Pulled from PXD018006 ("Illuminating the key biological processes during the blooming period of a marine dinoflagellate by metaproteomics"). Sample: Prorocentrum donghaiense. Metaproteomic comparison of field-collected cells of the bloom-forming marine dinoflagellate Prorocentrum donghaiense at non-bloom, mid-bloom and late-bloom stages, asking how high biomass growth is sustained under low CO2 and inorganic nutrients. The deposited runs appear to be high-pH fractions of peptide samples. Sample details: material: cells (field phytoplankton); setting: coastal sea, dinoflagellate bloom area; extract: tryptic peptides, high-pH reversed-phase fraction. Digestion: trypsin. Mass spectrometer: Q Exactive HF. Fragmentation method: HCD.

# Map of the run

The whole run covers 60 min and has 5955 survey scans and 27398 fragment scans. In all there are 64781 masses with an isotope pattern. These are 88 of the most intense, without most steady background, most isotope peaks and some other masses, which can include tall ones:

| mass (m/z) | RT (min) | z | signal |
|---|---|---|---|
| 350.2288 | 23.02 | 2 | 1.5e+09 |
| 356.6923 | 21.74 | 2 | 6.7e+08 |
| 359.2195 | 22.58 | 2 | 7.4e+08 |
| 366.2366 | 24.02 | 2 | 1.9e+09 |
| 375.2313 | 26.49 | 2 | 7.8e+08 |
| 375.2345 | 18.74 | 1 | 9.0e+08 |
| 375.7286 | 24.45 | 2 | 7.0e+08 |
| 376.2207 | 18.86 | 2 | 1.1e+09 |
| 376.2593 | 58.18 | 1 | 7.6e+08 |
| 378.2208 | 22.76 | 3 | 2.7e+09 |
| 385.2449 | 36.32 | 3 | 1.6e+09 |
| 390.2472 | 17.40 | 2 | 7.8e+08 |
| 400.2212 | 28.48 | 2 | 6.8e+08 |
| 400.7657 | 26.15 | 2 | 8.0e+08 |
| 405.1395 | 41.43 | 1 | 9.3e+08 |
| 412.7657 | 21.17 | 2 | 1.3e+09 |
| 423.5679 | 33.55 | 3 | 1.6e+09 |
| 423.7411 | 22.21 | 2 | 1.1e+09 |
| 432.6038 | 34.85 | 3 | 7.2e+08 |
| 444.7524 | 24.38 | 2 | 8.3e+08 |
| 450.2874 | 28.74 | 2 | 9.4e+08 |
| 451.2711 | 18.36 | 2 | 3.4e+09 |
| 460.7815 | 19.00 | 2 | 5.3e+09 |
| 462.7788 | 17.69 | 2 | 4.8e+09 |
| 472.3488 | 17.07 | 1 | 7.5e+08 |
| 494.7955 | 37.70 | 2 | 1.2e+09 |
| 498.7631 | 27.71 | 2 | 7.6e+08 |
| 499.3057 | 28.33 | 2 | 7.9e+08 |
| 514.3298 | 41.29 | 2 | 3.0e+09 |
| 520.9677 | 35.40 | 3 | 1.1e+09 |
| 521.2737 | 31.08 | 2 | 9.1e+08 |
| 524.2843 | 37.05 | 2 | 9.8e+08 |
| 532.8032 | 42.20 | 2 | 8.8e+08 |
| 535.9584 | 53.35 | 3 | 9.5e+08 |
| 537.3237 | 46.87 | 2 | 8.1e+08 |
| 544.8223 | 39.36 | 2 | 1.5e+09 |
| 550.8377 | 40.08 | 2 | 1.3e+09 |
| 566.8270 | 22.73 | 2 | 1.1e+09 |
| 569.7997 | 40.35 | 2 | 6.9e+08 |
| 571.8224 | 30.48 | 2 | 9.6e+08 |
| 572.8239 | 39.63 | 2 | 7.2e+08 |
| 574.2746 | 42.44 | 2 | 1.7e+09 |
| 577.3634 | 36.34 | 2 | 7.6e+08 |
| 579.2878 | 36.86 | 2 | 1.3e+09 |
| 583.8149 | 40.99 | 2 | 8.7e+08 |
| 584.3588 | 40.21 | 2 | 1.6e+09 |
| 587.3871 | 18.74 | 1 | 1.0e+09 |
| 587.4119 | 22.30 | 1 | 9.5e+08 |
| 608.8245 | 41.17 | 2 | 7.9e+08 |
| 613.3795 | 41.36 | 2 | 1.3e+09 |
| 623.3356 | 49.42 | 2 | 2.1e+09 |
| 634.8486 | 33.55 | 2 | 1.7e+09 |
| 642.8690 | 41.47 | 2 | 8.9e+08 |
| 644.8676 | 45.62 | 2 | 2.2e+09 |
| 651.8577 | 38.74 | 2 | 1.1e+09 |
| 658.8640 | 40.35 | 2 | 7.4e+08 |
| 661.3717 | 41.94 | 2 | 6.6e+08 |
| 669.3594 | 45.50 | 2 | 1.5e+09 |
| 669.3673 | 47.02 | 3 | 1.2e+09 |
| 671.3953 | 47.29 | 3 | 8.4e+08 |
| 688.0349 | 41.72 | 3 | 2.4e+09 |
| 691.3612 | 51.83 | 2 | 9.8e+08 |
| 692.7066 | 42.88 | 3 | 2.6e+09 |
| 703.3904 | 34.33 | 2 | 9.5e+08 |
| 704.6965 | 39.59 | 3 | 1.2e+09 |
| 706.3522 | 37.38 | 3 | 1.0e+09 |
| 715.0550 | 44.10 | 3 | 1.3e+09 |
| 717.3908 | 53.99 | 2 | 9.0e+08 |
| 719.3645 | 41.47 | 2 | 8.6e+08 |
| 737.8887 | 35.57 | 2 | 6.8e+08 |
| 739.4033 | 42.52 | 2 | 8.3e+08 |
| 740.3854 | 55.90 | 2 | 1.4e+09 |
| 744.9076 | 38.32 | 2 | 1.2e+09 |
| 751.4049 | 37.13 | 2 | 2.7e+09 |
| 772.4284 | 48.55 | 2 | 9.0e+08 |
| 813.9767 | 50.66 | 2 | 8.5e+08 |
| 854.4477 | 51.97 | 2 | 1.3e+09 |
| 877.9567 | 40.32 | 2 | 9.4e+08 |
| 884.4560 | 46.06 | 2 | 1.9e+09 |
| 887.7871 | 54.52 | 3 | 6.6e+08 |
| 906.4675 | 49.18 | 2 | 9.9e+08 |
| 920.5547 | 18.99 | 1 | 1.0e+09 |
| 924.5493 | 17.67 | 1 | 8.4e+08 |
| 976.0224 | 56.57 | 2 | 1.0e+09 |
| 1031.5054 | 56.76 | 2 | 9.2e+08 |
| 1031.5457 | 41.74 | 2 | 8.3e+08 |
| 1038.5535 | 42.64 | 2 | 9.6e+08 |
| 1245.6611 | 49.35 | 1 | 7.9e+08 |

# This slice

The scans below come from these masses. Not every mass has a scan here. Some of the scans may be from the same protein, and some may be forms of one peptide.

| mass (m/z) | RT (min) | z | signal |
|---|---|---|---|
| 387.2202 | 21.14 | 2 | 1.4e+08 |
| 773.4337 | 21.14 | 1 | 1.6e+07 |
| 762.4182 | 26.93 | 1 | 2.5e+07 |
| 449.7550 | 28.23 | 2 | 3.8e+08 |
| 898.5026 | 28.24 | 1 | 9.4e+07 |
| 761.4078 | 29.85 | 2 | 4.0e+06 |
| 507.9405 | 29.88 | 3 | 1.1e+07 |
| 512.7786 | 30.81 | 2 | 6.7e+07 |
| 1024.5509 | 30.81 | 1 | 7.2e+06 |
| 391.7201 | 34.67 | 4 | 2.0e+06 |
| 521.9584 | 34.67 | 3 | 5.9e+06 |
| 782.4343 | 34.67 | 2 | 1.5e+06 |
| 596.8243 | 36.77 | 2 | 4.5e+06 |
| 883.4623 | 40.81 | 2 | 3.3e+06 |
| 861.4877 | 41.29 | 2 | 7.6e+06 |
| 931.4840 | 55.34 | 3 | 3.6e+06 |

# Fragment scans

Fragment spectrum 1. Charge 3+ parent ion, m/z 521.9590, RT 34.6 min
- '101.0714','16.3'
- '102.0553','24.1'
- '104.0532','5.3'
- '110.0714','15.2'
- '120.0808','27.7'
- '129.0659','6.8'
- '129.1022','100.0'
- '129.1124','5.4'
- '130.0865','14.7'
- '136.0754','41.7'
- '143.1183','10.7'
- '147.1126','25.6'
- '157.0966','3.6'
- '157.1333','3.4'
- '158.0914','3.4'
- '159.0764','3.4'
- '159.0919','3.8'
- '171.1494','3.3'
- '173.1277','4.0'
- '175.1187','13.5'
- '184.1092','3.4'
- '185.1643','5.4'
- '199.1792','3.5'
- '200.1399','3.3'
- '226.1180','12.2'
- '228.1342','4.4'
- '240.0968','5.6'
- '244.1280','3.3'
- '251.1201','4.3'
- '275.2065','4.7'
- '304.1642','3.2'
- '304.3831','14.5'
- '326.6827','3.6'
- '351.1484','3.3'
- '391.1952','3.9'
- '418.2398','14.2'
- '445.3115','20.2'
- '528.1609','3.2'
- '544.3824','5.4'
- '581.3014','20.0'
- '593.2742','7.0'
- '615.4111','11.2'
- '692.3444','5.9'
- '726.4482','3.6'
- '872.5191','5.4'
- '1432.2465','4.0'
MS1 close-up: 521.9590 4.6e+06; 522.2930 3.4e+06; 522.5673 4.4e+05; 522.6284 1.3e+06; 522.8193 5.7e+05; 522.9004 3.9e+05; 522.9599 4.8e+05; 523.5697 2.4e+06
Top hit: DKFMAVEQAVGLKK
Estimated confidence: almost certain, 99%
Source protein: Solute-binding protein family 3/N-terminal domain-containing protein (PCOR1329_LOCUS68532, A0ABN9WNE2, Prorocentrum cordatum)
Peak labels:
- '101.0714','16.3' [imm(Q)]
- '102.0553','24.1' [imm(E)]
- '104.0532','5.3' [imm(M)]
- '110.0714','15.2' [?]
- '120.0808','27.7' [imm(F)]
- '129.0659','6.8' [?]
- '129.1022','100.0' [y1-H2O]
- '129.1124','5.4' [?]
- '130.0865','14.7' [y1-NH3]
- '136.0754','41.7' [?]
- '143.1183','10.7' [?]
- '147.1126','25.6' [y1]
- '157.0966','3.6' [?]
- '157.1333','3.4' [?]
- '158.0914','3.4' [?]
- '159.0764','3.4' [?]
- '159.0919','3.8' [?]
- '171.1494','3.3' [?]
- '173.1277','4.0' [?]
- '175.1187','13.5' [?]
- '184.1092','3.4' [?]
- '185.1643','5.4' [?]
- '199.1792','3.5' [?]
- '200.1399','3.3' [?]
- '226.1180','12.2' [b2-H2O]
- '228.1342','4.4' [internal AVG]
- '240.0968','5.6' [?]
- '244.1280','3.3' [b2]
- '251.1201','4.3' [?]
- '275.2065','4.7' [y2]
- '304.1642','3.2' [?]
- '304.3831','14.5' [?]
- '326.6827','3.6' [?]
- '351.1484','3.3' [?]
- '391.1952','3.9' [b3]
- '418.2398','14.2' [?]
- '445.3115','20.2' [y4]
- '528.1609','3.2' [?]
- '544.3824','5.4' [y5]
- '581.3014','20.0' [?]
- '593.2742','7.0' [b5]
- '615.4111','11.2' [y6]
- '692.3444','5.9' [b6]
- '726.4482','3.6' [y7-NH3]
- '872.5191','5.4' [y8]
- '1432.2465','4.0' [?]

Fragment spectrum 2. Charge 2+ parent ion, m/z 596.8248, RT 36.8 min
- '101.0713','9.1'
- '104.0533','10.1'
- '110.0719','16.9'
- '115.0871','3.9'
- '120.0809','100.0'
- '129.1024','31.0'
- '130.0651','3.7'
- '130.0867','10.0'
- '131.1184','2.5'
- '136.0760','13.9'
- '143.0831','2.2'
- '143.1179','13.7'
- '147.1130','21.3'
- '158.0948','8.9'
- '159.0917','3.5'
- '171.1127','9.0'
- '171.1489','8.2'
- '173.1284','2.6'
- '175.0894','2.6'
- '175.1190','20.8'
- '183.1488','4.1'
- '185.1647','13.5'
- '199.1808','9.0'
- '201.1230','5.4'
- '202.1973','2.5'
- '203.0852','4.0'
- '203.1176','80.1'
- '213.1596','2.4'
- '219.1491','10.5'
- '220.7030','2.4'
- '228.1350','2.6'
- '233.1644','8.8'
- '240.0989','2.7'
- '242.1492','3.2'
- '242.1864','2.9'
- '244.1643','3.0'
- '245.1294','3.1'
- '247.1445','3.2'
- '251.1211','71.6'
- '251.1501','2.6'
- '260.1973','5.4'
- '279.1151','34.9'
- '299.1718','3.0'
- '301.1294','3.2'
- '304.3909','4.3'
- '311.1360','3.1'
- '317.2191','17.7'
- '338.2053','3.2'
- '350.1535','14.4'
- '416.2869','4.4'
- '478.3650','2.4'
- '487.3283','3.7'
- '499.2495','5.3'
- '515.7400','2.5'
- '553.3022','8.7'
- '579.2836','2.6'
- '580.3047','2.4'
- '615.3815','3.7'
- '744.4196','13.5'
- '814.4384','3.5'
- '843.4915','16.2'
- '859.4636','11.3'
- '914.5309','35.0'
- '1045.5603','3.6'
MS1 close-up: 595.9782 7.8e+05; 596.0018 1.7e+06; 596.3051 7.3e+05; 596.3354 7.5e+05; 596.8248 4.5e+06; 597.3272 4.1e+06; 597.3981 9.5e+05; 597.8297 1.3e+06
Top hit: FMAVEQAVGLK
Estimated confidence: almost certain, 99%
Source protein: Solute-binding protein family 3/N-terminal domain-containing protein (PCOR1329_LOCUS68532, A0ABN9WNE2, Prorocentrum cordatum)
Peak labels:
- '101.0713','9.1' [imm(Q)]
- '104.0533','10.1' [imm(M)]
- '110.0719','16.9' [?]
- '115.0871','3.9' [?]
- '120.0809','100.0' [imm(F)]
- '129.1024','31.0' [y1-H2O]
- '130.0651','3.7' [?]
- '130.0867','10.0' [y1-NH3]
- '131.1184','2.5' [?]
- '136.0760','13.9' [?]
- '143.0831','2.2' [?]
- '143.1179','13.7' [internal AV-CO]
- '147.1130','21.3' [y1]
- '158.0948','8.9' [?]
- '159.0917','3.5' [?]
- '171.1127','9.0' [internal AV]
- '171.1489','8.2' [?]
- '173.1284','2.6' [?]
- '175.0894','2.6' [internal MA-CO]
- '175.1190','20.8' [?]
- '183.1488','4.1' [?]
- '185.1647','13.5' [?]
- '199.1808','9.0' [?]
- '201.1230','5.4' [?]
- '202.1973','2.5' [?]
- '203.0852','4.0' [internal MA]
- '203.1176','80.1' [?]
- '213.1596','2.4' [?]
- '219.1491','10.5' [?]
- '220.7030','2.4' [?]
- '228.1350','2.6' [internal AVG]
- '233.1644','8.8' [?]
- '240.0989','2.7' [?]
- '242.1492','3.2' [?]
- '242.1864','2.9' [y2-H2O]
- '244.1643','3.0' [y5²⁺]
- '245.1294','3.1' [?]
- '247.1445','3.2' [?]
- '251.1211','71.6' [a2]
- '251.1501','2.6' [?]
- '260.1973','5.4' [y2]
- '279.1151','34.9' [b2]
- '299.1718','3.0' [internal QAV]
- '301.1294','3.2' [?]
- '304.3909','4.3' [?]
- '311.1360','3.1' [?]
- '317.2191','17.7' [y3]
- '338.2053','3.2' [?]
- '350.1535','14.4' [b3]
- '416.2869','4.4' [y4]
- '478.3650','2.4' [?]
- '487.3283','3.7' [y5]
- '499.2495','5.3' [?]
- '515.7400','2.5' [?]
- '553.3022','8.7' [?]
- '579.2836','2.6' [?]
- '580.3047','2.4' [?]
- '615.3815','3.7' [y6]
- '744.4196','13.5' [y7]
- '814.4384','3.5' [?]
- '843.4915','16.2' [y8]
- '859.4636','11.3' [?]
- '914.5309','35.0' [y9]
- '1045.5603','3.6' [y10]

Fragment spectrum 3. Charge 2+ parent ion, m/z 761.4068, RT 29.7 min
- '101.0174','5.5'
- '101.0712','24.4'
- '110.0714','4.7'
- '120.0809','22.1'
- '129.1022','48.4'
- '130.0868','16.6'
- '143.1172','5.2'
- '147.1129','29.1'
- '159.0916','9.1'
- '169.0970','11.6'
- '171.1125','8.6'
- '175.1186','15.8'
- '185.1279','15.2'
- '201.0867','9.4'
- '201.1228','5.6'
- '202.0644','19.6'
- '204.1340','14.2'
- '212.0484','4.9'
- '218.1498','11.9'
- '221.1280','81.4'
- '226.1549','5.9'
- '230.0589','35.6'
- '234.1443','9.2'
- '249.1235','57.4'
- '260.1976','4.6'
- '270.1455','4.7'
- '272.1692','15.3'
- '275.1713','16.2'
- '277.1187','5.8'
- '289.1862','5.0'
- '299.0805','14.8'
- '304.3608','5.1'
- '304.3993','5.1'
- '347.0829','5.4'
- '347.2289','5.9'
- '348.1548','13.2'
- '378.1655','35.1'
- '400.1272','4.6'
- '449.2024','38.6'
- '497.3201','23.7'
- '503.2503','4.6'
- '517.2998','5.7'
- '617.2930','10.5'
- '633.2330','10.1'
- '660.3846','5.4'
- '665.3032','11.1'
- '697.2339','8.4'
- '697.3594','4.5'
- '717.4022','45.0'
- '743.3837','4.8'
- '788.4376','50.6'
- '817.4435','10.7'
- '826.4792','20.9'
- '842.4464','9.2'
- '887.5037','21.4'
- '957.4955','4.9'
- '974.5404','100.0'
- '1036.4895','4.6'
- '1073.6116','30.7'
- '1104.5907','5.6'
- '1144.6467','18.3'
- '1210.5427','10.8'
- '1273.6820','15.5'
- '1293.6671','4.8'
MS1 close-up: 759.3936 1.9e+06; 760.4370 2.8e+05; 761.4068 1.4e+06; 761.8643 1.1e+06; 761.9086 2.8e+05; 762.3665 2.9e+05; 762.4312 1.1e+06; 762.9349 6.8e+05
Top hit: TFEAVSVAGYPKPR
Estimated confidence: almost certain, 99%
Source protein: Uncharacterized protein (PCOR1329_LOCUS58269, A0ABN9VLB7, Prorocentrum cordatum)
Peak labels:
- '101.0174','5.5' [?]
- '101.0712','24.4' [?]
- '110.0714','4.7' [?]
- '120.0809','22.1' [imm(F)]
- '129.1022','48.4' [?]
- '130.0868','16.6' [?]
- '143.1172','5.2' [internal AV-CO]
- '147.1129','29.1' [?]
- '159.0916','9.1' [?]
- '169.0970','11.6' [?]
- '171.1125','8.6' [internal AV]
- '175.1186','15.8' [y1]
- '185.1279','15.2' [?]
- '201.0867','9.4' [internal EA]
- '201.1228','5.6' [?]
- '202.0644','19.6' [?]
- '204.1340','14.2' [?]
- '212.0484','4.9' [?]
- '218.1498','11.9' [?]
- '221.1280','81.4' [a2]
- '226.1549','5.9' [internal PK]
- '230.0589','35.6' [?]
- '234.1443','9.2' [?]
- '249.1235','57.4' [b2]
- '260.1976','4.6' [?]
- '270.1455','4.7' [?]
- '272.1692','15.3' [y2]
- '275.1713','16.2' [?]
- '277.1187','5.8' [internal FE]
- '289.1862','5.0' [?]
- '299.0805','14.8' [?]
- '304.3608','5.1' [?]
- '304.3993','5.1' [?]
- '347.0829','5.4' [?]
- '347.2289','5.9' [?]
- '348.1548','13.2' [internal FEA]
- '378.1655','35.1' [b3]
- '400.1272','4.6' [?]
- '449.2024','38.6' [b4]
- '497.3201','23.7' [y4]
- '503.2503','4.6' [?]
- '517.2998','5.7' [?]
- '617.2930','10.5' [b6-H2O]
- '633.2330','10.1' [?]
- '660.3846','5.4' [y5]
- '665.3032','11.1' [?]
- '697.2339','8.4' [?]
- '697.3594','4.5' [?]
- '717.4022','45.0' [y6]
- '743.3837','4.8' [?]
- '788.4376','50.6' [y7]
- '817.4435','10.7' [?]
- '826.4792','20.9' [?]
- '842.4464','9.2' [?]
- '887.5037','21.4' [y8]
- '957.4955','4.9' [?]
- '974.5404','100.0' [y9]
- '1036.4895','4.6' [?]
- '1073.6116','30.7' [y10]
- '1104.5907','5.6' [?]
- '1144.6467','18.3' [y11]
- '1210.5427','10.8' [?]
- '1273.6820','15.5' [y12]
- '1293.6671','4.8' [?]

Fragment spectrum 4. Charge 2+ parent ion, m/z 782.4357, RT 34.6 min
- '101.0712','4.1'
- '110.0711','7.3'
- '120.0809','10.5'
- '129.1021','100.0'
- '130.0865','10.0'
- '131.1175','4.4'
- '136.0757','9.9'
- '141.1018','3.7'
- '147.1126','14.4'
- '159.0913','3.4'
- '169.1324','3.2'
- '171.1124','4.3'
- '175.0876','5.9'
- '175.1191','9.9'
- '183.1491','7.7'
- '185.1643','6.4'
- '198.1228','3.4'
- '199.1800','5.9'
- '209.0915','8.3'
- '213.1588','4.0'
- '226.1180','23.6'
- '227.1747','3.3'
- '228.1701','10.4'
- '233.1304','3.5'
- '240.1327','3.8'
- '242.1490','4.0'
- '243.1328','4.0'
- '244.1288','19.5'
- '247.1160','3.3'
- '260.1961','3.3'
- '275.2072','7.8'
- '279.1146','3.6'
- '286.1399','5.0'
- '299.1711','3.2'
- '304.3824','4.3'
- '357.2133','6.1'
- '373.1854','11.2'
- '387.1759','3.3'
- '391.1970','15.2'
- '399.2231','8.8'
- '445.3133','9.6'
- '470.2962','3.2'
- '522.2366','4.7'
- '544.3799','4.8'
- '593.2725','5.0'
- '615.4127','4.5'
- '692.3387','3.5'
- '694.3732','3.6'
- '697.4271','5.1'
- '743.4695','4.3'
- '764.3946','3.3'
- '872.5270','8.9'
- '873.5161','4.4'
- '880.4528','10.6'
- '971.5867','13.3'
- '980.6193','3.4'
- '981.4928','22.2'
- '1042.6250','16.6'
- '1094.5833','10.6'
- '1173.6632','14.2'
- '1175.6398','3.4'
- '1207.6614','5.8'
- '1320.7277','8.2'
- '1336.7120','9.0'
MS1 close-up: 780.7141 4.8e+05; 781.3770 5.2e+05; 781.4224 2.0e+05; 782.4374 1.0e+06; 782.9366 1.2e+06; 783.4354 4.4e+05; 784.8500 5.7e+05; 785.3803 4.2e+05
The same neutral mass as scan 1, at another charge and at about the same time. The peaks in common include that scan's b3, b5, b6, y1, y2, y4, y5 and y6.
Top hit: DKFMAVEQAVGLKK
Estimated confidence: almost certain, 99%
Source protein: Solute-binding protein family 3/N-terminal domain-containing protein (PCOR1329_LOCUS68532, A0ABN9WNE2, Prorocentrum cordatum)
Peak labels:
- '101.0712','4.1' [imm(Q)]
- '110.0711','7.3' [?]
- '120.0809','10.5' [imm(F)]
- '129.1021','100.0' [y1-H2O]
- '130.0865','10.0' [y1-NH3]
- '131.1175','4.4' [?]
- '136.0757','9.9' [?]
- '141.1018','3.7' [?]
- '147.1126','14.4' [y1]
- '159.0913','3.4' [?]
- '169.1324','3.2' [?]
- '171.1124','4.3' [?]
- '175.0876','5.9' [?]
- '175.1191','9.9' [?]
- '183.1491','7.7' [?]
- '185.1643','6.4' [?]
- '198.1228','3.4' [?]
- '199.1800','5.9' [?]
- '209.0915','8.3' [?]
- '213.1588','4.0' [?]
- '226.1180','23.6' [b2-H2O]
- '227.1747','3.3' [?]
- '228.1701','10.4' [?]
- '233.1304','3.5' [?]
- '240.1327','3.8' [?]
- '242.1490','4.0' [?]
- '243.1328','4.0' [?]
- '244.1288','19.5' [b2]
- '247.1160','3.3' [?]
- '260.1961','3.3' [?]
- '275.2072','7.8' [y2]
- '279.1146','3.6' [?]
- '286.1399','5.0' [?]
- '299.1711','3.2' [internal QAV]
- '304.3824','4.3' [?]
- '357.2133','6.1' [?]
- '373.1854','11.2' [b3-H2O]
- '387.1759','3.3' [?]
- '391.1970','15.2' [b3]
- '399.2231','8.8' [?]
- '445.3133','9.6' [y4]
- '470.2962','3.2' [?]
- '522.2366','4.7' [b4]
- '544.3799','4.8' [y5]
- '593.2725','5.0' [b5]
- '615.4127','4.5' [y6]
- '692.3387','3.5' [b6]
- '694.3732','3.6' [?]
- '697.4271','5.1' [?]
- '743.4695','4.3' [y7]
- '764.3946','3.3' [?]
- '872.5270','8.9' [?]
- '873.5161','4.4' [?]
- '880.4528','10.6' [?]
- '971.5867','13.3' [y9]
- '980.6193','3.4' [?]
- '981.4928','22.2' [?]
- '1042.6250','16.6' [y10]
- '1094.5833','10.6' [?]
- '1173.6632','14.2' [y11]
- '1175.6398','3.4' [?]
- '1207.6614','5.8' [?]
- '1320.7277','8.2' [y12]
- '1336.7120','9.0' [?]

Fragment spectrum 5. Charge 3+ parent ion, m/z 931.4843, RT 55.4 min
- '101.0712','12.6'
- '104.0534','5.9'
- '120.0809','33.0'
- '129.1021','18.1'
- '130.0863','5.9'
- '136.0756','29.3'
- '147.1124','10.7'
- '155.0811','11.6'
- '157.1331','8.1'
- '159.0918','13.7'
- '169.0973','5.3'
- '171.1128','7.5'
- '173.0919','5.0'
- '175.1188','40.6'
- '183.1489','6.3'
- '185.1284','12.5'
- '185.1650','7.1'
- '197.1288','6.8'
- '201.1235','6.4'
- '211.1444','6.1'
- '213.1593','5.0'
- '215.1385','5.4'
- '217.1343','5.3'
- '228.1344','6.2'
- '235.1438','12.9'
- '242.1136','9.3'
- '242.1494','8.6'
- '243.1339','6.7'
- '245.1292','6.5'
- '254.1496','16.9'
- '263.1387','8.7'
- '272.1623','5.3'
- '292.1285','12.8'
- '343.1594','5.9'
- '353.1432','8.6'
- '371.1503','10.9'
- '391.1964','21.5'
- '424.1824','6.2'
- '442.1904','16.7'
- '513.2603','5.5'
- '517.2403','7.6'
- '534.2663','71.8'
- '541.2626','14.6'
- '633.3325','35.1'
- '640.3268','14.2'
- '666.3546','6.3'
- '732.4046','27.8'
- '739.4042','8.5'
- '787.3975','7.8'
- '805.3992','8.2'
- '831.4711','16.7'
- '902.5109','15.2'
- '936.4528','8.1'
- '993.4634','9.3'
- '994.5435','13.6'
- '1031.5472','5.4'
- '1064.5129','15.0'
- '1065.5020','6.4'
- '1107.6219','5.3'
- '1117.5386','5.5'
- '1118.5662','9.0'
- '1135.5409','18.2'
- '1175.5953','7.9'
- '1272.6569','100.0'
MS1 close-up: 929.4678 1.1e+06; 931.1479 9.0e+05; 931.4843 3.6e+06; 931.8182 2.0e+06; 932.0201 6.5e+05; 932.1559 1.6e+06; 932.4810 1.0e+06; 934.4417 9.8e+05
Top hit: VYQLETAMGAAIASLPGSEAVVVPFDR picked at isotope +1
Estimated confidence: almost certain, 99%
Source protein: UTP--glucose-1-phosphate uridylyltransferase (PCOR1329_LOCUS18765, A0ABN9RD88, Prorocentrum cordatum)
Peak labels:
- '101.0712','12.6' [imm(Q)]
- '104.0534','5.9' [imm(M)]
- '120.0809','33.0' [imm(F)]
- '129.1021','18.1' [?]
- '130.0863','5.9' [?]
- '136.0756','29.3' [imm(Y)]
- '147.1124','10.7' [?]
- '155.0811','11.6' [internal PG]
- '157.1331','8.1' [internal AI-CO]
- '159.0918','13.7' [?]
- '169.0973','5.3' [?]
- '171.1128','7.5' [internal AV]
- '173.0919','5.0' [internal TA]
- '175.1188','40.6' [y1]
- '183.1489','6.3' [internal LP-CO]
- '185.1284','12.5' [internal AI]
- '185.1650','7.1' [?]
- '197.1288','6.8' [internal VP]
- '201.1235','6.4' [internal SL]
- '211.1444','6.1' [internal LP]
- '213.1593','5.0' [?]
- '215.1385','5.4' [internal LE-CO]
- '217.1343','5.3' [?]
- '228.1344','6.2' [?]
- '235.1438','12.9' [a2]
- '242.1136','9.3' [internal PGS]
- '242.1494','8.6' [internal QL]
- '243.1339','6.7' [internal LE]
- '245.1292','6.5' [b2-H2O]
- '254.1496','16.9' [internal IAS-H2O]
- '263.1387','8.7' [b2]
- '272.1623','5.3' [internal IAS]
- '292.1285','12.8' [internal YQ]
- '343.1594','5.9' [?]
- '353.1432','8.6' [?]
- '371.1503','10.9' [?]
- '391.1964','21.5' [b3]
- '424.1824','6.2' [?]
- '442.1904','16.7' [internal PGSEA]
- '513.2603','5.5' [?]
- '517.2403','7.6' [y4-NH3]
- '534.2663','71.8' [y4]
- '541.2626','14.6' [internal PGSEAV]
- '633.3325','35.1' [b5]
- '640.3268','14.2' [?]
- '666.3546','6.3' [?]
- '732.4046','27.8' [y6]
- '739.4042','8.5' [?]
- '787.3975','7.8' [b7-H2O]
- '805.3992','8.2' [b7]
- '831.4711','16.7' [y7]
- '902.5109','15.2' [y8]
- '936.4528','8.1' [b8]
- '993.4634','9.3' [b9]
- '994.5435','13.6' [?]
- '1031.5472','5.4' [y9]
- '1064.5129','15.0' [b10]
- '1065.5020','6.4' [?]
- '1107.6219','5.3' [?]
- '1117.5386','5.5' [b11-H2O]
- '1118.5662','9.0' [y10]
- '1135.5409','18.2' [b11]
- '1175.5953','7.9' [y11]
- '1272.6569','100.0' [y12]

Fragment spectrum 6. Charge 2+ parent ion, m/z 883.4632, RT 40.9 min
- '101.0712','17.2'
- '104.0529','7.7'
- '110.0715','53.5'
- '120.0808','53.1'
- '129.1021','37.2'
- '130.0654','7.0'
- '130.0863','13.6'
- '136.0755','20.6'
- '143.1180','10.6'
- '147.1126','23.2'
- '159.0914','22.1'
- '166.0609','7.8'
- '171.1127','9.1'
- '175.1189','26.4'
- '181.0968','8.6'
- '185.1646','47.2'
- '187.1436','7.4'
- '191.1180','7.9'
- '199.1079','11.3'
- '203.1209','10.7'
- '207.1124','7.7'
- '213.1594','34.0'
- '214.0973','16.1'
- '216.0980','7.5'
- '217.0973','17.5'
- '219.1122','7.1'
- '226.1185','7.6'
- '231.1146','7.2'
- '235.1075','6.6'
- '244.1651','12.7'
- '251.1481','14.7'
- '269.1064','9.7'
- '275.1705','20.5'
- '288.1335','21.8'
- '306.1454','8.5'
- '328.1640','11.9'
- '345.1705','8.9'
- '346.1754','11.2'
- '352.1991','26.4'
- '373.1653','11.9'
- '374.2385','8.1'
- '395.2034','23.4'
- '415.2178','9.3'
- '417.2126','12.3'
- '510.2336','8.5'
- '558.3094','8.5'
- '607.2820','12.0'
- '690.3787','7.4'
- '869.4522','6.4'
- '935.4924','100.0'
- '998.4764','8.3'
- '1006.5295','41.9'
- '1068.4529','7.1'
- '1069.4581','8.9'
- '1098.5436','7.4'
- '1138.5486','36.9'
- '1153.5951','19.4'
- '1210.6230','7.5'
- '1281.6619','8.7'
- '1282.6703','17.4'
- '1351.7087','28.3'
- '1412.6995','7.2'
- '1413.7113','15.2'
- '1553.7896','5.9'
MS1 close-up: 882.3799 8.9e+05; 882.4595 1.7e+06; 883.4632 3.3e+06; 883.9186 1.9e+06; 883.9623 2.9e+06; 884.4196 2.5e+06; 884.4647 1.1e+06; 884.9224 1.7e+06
Top hit: LVSDPTFAPSTVSAFAR
Estimated confidence: highly likely, 90%
Source protein: ADP,ATP carrier protein (PCOR1329_LOCUS45007, A0ABN9U403, Prorocentrum cordatum)
Peak labels:
- '101.0712','17.2' [?]
- '104.0529','7.7' [?]
- '110.0715','53.5' [?]
- '120.0808','53.1' [imm(F)]
- '129.1021','37.2' [?]
- '130.0654','7.0' [?]
- '130.0863','13.6' [?]
- '136.0755','20.6' [?]
- '143.1180','10.6' [?]
- '147.1126','23.2' [?]
- '159.0914','22.1' [?]
- '166.0609','7.8' [?]
- '171.1127','9.1' [?]
- '175.1189','26.4' [y1]
- '181.0968','8.6' [?]
- '185.1646','47.2' [a2]
- '187.1436','7.4' [?]
- '191.1180','7.9' [?]
- '199.1079','11.3' [?]
- '203.1209','10.7' [?]
- '207.1124','7.7' [?]
- '213.1594','34.0' [b2]
- '214.0973','16.1' [?]
- '216.0980','7.5' [?]
- '217.0973','17.5' [?]
- '219.1122','7.1' [?]
- '226.1185','7.6' [?]
- '231.1146','7.2' [?]
- '235.1075','6.6' [?]
- '244.1651','12.7' [?]
- '251.1481','14.7' [?]
- '269.1064','9.7' [?]
- '275.1705','20.5' [?]
- '288.1335','21.8' [internal SAF-H2O]
- '306.1454','8.5' [internal SAF]
- '328.1640','11.9' [internal PTF-H2O]
- '345.1705','8.9' [?]
- '346.1754','11.2' [internal PTF]
- '352.1991','26.4' [?]
- '373.1653','11.9' [?]
- '374.2385','8.1' [?]
- '395.2034','23.4' [?]
- '415.2178','9.3' [b4]
- '417.2126','12.3' [internal PTFA]
- '510.2336','8.5' [?]
- '558.3094','8.5' [?]
- '607.2820','12.0' [?]
- '690.3787','7.4' [?]
- '869.4522','6.4' [?]
- '935.4924','100.0' [y9]
- '998.4764','8.3' [?]
- '1006.5295','41.9' [y10]
- '1068.4529','7.1' [?]
- '1069.4581','8.9' [?]
- '1098.5436','7.4' [b11-H2O]
- '1138.5486','36.9' [?]
- '1153.5951','19.4' [y11]
- '1210.6230','7.5' [?]
- '1281.6619','8.7' [?]
- '1282.6703','17.4' [?]
- '1351.7087','28.3' [y13]
- '1412.6995','7.2' [?]
- '1413.7113','15.2' [?]
- '1553.7896','5.9' [?]

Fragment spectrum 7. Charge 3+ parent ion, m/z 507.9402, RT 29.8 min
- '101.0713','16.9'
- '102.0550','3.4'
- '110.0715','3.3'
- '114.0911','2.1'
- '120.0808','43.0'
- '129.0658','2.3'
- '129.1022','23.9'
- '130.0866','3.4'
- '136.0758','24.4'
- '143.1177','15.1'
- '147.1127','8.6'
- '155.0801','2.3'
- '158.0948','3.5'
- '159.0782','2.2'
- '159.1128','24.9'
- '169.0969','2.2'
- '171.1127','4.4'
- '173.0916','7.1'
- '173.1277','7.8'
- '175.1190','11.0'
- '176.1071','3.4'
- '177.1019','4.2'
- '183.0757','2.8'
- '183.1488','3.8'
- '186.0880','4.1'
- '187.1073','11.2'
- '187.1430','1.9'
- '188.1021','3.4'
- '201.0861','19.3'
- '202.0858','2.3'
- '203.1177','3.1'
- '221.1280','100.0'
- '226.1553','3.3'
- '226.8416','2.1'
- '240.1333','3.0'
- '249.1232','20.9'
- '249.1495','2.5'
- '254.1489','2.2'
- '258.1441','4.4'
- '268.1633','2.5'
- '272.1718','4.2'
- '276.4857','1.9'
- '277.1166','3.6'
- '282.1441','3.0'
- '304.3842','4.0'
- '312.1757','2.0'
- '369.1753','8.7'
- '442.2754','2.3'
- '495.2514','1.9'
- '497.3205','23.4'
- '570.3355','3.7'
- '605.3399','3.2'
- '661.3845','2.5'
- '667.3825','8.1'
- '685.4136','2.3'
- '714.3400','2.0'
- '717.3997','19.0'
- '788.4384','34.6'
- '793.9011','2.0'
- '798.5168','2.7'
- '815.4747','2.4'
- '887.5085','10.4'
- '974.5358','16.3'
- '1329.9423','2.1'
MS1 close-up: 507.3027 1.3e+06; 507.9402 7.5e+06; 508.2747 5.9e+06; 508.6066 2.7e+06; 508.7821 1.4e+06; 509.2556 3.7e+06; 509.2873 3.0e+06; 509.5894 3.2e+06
The same neutral mass as scan 3, at another charge and at about the same time. Recurring here: scan 3's b2, y1, y2, y4, y6, y7, y8 and y9.
Top hit: TFEAVSVAGYPKPR
Estimated confidence: almost certain, 99%
Source protein: Uncharacterized protein (PCOR1329_LOCUS58269, A0ABN9VLB7, Prorocentrum cordatum)
Peak labels:
- '101.0713','16.9' [internal AG-CO]
- '102.0550','3.4' [imm(E)]
- '110.0715','3.3' [?]
- '114.0911','2.1' [?]
- '120.0808','43.0' [imm(F)]
- '129.0658','2.3' [internal AG]
- '129.1022','23.9' [?]
- '130.0866','3.4' [?]
- '136.0758','24.4' [imm(Y)]
- '143.1177','15.1' [internal AV-CO]
- '147.1127','8.6' [?]
- '155.0801','2.3' [?]
- '158.0948','3.5' [y1-NH3]
- '159.0782','2.2' [?]
- '159.1128','24.9' [internal VS-CO]
- '169.0969','2.2' [internal VS-H2O]
- '171.1127','4.4' [internal AV]
- '173.0916','7.1' [internal EA-CO]
- '173.1277','7.8' [?]
- '175.1190','11.0' [y1]
- '176.1071','3.4' [?]
- '177.1019','4.2' [?]
- '183.0757','2.8' [internal EA-H2O]
- '183.1488','3.8' [?]
- '186.0880','4.1' [?]
- '187.1073','11.2' [internal VS]
- '187.1430','1.9' [?]
- '188.1021','3.4' [?]
- '201.0861','19.3' [internal EA]
- '202.0858','2.3' [?]
- '203.1177','3.1' [?]
- '221.1280','100.0' [a2]
- '226.1553','3.3' [internal PK]
- '226.8416','2.1' [?]
- '240.1333','3.0' [internal AVS-H2O]
- '249.1232','20.9' [b2]
- '249.1495','2.5' [?]
- '254.1489','2.2' [?]
- '258.1441','4.4' [internal AVS]
- '268.1633','2.5' [?]
- '272.1718','4.2' [y2]
- '276.4857','1.9' [?]
- '277.1166','3.6' [internal FE]
- '282.1441','3.0' [?]
- '304.3842','4.0' [?]
- '312.1757','2.0' [?]
- '369.1753','8.7' [?]
- '442.2754','2.3' [?]
- '495.2514','1.9' [?]
- '497.3205','23.4' [y4]
- '570.3355','3.7' [?]
- '605.3399','3.2' [?]
- '661.3845','2.5' [?]
- '667.3825','8.1' [?]
- '685.4136','2.3' [?]
- '714.3400','2.0' [?]
- '717.3997','19.0' [y6]
- '788.4384','34.6' [y7]
- '793.9011','2.0' [?]
- '798.5168','2.7' [?]
- '815.4747','2.4' [?]
- '887.5085','10.4' [y8]
- '974.5358','16.3' [y9]
- '1329.9423','2.1' [?]

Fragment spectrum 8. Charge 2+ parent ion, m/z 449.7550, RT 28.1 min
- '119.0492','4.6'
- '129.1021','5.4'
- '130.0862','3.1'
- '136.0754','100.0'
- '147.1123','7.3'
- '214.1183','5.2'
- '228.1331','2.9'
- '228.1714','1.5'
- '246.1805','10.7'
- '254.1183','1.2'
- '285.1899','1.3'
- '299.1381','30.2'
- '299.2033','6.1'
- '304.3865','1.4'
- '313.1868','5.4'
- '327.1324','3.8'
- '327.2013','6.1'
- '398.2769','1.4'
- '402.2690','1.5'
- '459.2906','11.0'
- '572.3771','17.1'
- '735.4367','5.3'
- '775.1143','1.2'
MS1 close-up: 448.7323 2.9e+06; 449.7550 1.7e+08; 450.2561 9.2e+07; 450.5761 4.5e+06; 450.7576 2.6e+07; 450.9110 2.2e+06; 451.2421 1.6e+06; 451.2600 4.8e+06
Top hit: YYIGGVVK
Estimated confidence: almost certain, 99%
Source protein: Uncharacterized protein (PCOR1329_LOCUS26973, A0ABN9S6G0, Prorocentrum cordatum)
Peak labels:
- '119.0492','4.6' [?]
- '129.1021','5.4' [y1-H2O]
- '130.0862','3.1' [y1-NH3]
- '136.0754','100.0' [imm(Y)]
- '147.1123','7.3' [y1]
- '214.1183','5.2' [internal GGV]
- '228.1331','2.9' [internal IGG]
- '228.1714','1.5' [y2-H2O]
- '246.1805','10.7' [y2]
- '254.1183','1.2' [?]
- '285.1899','1.3' [?]
- '299.1381','30.2' [a2]
- '299.2033','6.1' [?]
- '304.3865','1.4' [?]
- '313.1868','5.4' [internal GGVV]
- '327.1324','3.8' [b2]
- '327.2013','6.1' [internal IGGV]
- '398.2769','1.4' [?]
- '402.2690','1.5' [y4]
- '459.2906','11.0' [y5]
- '572.3771','17.1' [y6]
- '735.4367','5.3' [y7]
- '775.1143','1.2' [?]

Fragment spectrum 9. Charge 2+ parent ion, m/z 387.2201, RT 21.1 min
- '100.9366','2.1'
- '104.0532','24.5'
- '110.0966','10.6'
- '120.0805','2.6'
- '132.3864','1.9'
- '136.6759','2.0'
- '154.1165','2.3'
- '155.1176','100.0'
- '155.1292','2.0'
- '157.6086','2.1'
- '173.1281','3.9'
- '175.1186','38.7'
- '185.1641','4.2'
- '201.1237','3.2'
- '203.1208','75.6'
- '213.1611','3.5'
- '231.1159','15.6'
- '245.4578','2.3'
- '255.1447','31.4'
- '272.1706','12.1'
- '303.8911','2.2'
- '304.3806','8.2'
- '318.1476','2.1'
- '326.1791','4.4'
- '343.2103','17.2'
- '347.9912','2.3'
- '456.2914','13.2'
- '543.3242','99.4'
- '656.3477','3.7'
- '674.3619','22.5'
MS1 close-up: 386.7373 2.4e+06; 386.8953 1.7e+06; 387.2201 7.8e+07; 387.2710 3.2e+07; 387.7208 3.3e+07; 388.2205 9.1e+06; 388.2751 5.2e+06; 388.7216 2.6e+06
Top hit: VMSIAPR
Estimated confidence: almost certain, 99%
Source protein: Uncharacterized protein (PCOR1329_LOCUS68869, A0ABN9WMZ2, Prorocentrum cordatum)
Peak labels:
- '100.9366','2.1' [?]
- '104.0532','24.5' [imm(M)]
- '110.0966','10.6' [?]
- '120.0805','2.6' [?]
- '132.3864','1.9' [?]
- '136.6759','2.0' [?]
- '154.1165','2.3' [?]
- '155.1176','100.0' [?]
- '155.1292','2.0' [?]
- '157.6086','2.1' [?]
- '173.1281','3.9' [internal SI-CO]
- '175.1186','38.7' [y1]
- '185.1641','4.2' [?]
- '201.1237','3.2' [internal SI]
- '203.1208','75.6' [a2]
- '213.1611','3.5' [?]
- '231.1159','15.6' [b2]
- '245.4578','2.3' [?]
- '255.1447','31.4' [y2-NH3]
- '272.1706','12.1' [y2]
- '303.8911','2.2' [?]
- '304.3806','8.2' [?]
- '318.1476','2.1' [b3]
- '326.1791','4.4' [y3-NH3]
- '343.2103','17.2' [y3]
- '347.9912','2.3' [?]
- '456.2914','13.2' [y4]
- '543.3242','99.4' [y5]
- '656.3477','3.7' [y6-H2O]
- '674.3619','22.5' [y6]

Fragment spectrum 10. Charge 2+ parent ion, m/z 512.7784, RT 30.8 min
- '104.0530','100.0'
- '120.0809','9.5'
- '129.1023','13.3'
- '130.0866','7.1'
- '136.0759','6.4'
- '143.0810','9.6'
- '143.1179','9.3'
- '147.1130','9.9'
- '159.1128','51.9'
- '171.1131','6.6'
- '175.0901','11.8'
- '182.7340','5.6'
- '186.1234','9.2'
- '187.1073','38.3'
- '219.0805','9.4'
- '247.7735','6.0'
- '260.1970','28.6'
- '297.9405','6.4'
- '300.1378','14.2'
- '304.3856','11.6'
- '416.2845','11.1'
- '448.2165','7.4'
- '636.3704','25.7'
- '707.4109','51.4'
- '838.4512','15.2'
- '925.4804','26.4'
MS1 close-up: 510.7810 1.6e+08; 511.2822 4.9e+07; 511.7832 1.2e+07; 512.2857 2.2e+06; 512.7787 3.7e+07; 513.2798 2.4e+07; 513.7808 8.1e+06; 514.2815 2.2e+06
Top hit: VSMAGYGVIK
Estimated confidence: almost certain, 99%
Source protein: Uncharacterized protein (PCOR1329_LOCUS80539, A0ABN9Y161, Prorocentrum cordatum)
Peak labels:
- '104.0530','100.0' [imm(M)]
- '120.0809','9.5' [?]
- '129.1023','13.3' [y1-H2O]
- '130.0866','7.1' [y1-NH3]
- '136.0759','6.4' [imm(Y)]
- '143.0810','9.6' [?]
- '143.1179','9.3' [?]
- '147.1130','9.9' [y1]
- '159.1128','51.9' [a2]
- '171.1131','6.6' [?]
- '175.0901','11.8' [?]
- '182.7340','5.6' [?]
- '186.1234','9.2' [?]
- '187.1073','38.3' [b2]
- '219.0805','9.4' [internal SM]
- '247.7735','6.0' [?]
- '260.1970','28.6' [y2]
- '297.9405','6.4' [?]
- '300.1378','14.2' [b3-H2O]
- '304.3856','11.6' [?]
- '416.2845','11.1' [y4]
- '448.2165','7.4' [?]
- '636.3704','25.7' [y6]
- '707.4109','51.4' [y7]
- '838.4512','15.2' [y8]
- '925.4804','26.4' [y9]

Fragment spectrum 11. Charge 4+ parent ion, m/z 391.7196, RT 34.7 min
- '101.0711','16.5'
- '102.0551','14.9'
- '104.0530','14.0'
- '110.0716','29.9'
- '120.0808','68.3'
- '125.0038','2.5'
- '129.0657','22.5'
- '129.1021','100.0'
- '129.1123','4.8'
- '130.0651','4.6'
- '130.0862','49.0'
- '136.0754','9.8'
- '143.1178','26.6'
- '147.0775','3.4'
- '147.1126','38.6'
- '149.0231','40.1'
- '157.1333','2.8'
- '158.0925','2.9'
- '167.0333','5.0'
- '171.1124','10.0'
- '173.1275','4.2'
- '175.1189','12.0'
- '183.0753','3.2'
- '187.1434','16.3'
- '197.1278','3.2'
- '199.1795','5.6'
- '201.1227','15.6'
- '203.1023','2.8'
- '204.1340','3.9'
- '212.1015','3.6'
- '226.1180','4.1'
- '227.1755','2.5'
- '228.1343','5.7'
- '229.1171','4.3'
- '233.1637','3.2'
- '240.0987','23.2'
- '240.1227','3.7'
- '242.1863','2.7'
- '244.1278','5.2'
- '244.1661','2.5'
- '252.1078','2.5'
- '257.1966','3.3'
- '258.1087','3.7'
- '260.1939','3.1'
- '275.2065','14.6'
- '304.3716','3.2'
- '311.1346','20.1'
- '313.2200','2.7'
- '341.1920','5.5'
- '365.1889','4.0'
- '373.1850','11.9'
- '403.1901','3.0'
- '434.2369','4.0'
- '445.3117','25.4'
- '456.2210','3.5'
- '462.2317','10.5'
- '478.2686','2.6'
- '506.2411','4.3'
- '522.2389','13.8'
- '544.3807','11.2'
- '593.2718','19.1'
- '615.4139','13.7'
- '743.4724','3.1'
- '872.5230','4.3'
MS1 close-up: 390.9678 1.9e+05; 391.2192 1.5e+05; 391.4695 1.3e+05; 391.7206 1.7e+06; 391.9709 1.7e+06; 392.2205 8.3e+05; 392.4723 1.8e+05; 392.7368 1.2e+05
The same neutral mass as scan 1, in a different charge state and at about the same time. Shared peaks include scan 1's b2, b5, y1, y2, y4, y5, y6 and y8.
Top hit: DKFMAVEQAVGLKK
Estimated confidence: almost certain, 99%
Source protein: Solute-binding protein family 3/N-terminal domain-containing protein (PCOR1329_LOCUS68532, A0ABN9WNE2, Prorocentrum cordatum)
Peak labels:
- '101.0711','16.5' [imm(Q)]
- '102.0551','14.9' [imm(E)]
- '104.0530','14.0' [imm(M)]
- '110.0716','29.9' [?]
- '120.0808','68.3' [imm(F)]
- '125.0038','2.5' [?]
- '129.0657','22.5' [?]
- '129.1021','100.0' [y1-H2O]
- '129.1123','4.8' [?]
- '130.0651','4.6' [?]
- '130.0862','49.0' [y1-NH3]
- '136.0754','9.8' [?]
- '143.1178','26.6' [?]
- '147.0775','3.4' [?]
- '147.1126','38.6' [y1]
- '149.0231','40.1' [?]
- '157.1333','2.8' [?]
- '158.0925','2.9' [?]
- '167.0333','5.0' [?]
- '171.1124','10.0' [?]
- '173.1275','4.2' [?]
- '175.1189','12.0' [?]
- '183.0753','3.2' [?]
- '187.1434','16.3' [?]
- '197.1278','3.2' [?]
- '199.1795','5.6' [?]
- '201.1227','15.6' [?]
- '203.1023','2.8' [?]
- '204.1340','3.9' [?]
- '212.1015','3.6' [?]
- '226.1180','4.1' [b2-H2O]
- '227.1755','2.5' [?]
- '228.1343','5.7' [internal AVG]
- '229.1171','4.3' [?]
- '233.1637','3.2' [?]
- '240.0987','23.2' [?]
- '240.1227','3.7' [?]
- '242.1863','2.7' [?]
- '244.1278','5.2' [b2]
- '244.1661','2.5' [?]
- '252.1078','2.5' [?]
- '257.1966','3.3' [y2-H2O]
- '258.1087','3.7' [?]
- '260.1939','3.1' [?]
- '275.2065','14.6' [y2]
- '304.3716','3.2' [?]
- '311.1346','20.1' [?]
- '313.2200','2.7' [?]
- '341.1920','5.5' [?]
- '365.1889','4.0' [?]
- '373.1850','11.9' [b3-H2O]
- '403.1901','3.0' [?]
- '434.2369','4.0' [?]
- '445.3117','25.4' [y4]
- '456.2210','3.5' [?]
- '462.2317','10.5' [?]
- '478.2686','2.6' [?]
- '506.2411','4.3' [?]
- '522.2389','13.8' [b4]
- '544.3807','11.2' [y5]
- '593.2718','19.1' [b5]
- '615.4139','13.7' [y6]
- '743.4724','3.1' [y7]
- '872.5230','4.3' [y8]

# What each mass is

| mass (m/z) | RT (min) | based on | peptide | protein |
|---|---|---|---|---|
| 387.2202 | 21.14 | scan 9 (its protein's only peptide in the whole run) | VMSIAPR | Uncharacterized protein (A0ABN9WMZ2) (rests on one peptide) |
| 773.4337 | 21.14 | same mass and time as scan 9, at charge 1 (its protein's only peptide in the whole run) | VMSIAPR | Uncharacterized protein (A0ABN9WMZ2) (rests on one peptide) |
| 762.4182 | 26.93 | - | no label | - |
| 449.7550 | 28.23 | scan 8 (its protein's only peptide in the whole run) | YYIGGVVK | Uncharacterized protein (A0ABN9S6G0) (rests on one peptide) |
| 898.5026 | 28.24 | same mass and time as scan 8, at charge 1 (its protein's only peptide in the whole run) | YYIGGVVK | Uncharacterized protein (A0ABN9S6G0) (rests on one peptide) |
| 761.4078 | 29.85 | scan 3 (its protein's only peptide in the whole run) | TFEAVSVAGYPKPR | Uncharacterized protein (A0ABN9VLB7) (rests on one peptide) |
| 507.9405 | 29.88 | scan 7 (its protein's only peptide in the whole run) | TFEAVSVAGYPKPR | Uncharacterized protein (A0ABN9VLB7) (rests on one peptide) |
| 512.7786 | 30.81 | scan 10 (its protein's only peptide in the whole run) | VSMAGYGVIK | Uncharacterized protein (A0ABN9Y161) (rests on one peptide) |
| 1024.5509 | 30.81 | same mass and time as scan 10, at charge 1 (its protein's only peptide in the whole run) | VSMAGYGVIK | Uncharacterized protein (A0ABN9Y161) (rests on one peptide) |
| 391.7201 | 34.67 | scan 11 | DKFMAVEQAVGLKK | Solute-binding protein family 3/N-terminal domain-containing protein (A0ABN9WNE2) |
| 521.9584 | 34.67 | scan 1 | DKFMAVEQAVGLKK | Solute-binding protein family 3/N-terminal domain-containing protein (A0ABN9WNE2) |
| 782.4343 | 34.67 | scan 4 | DKFMAVEQAVGLKK | Solute-binding protein family 3/N-terminal domain-containing protein (A0ABN9WNE2) |
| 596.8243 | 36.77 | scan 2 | FMAVEQAVGLK | Solute-binding protein family 3/N-terminal domain-containing protein (A0ABN9WNE2) |
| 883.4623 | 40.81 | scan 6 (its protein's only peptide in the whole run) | LVSDPTFAPSTVSAFAR | ADP,ATP carrier protein (A0ABN9U403) (rests on one peptide) |
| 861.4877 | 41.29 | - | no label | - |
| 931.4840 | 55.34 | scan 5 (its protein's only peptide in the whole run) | VYQLETAMGAAIASLPGSEAVVVPFDR picked at isotope +1 | UTP--glucose-1-phosphate uridylyltransferase (A0ABN9RD88) (rests on one peptide) |

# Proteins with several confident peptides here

- Scans 1, 2, 4 and 11: 2 peptides of Solute-binding protein family 3/N-terminal domain-containing protein (PCOR1329_LOCUS68532, A0ABN9WNE2, Prorocentrum cordatum). These scans cover residues 212-225 of its 263 residues.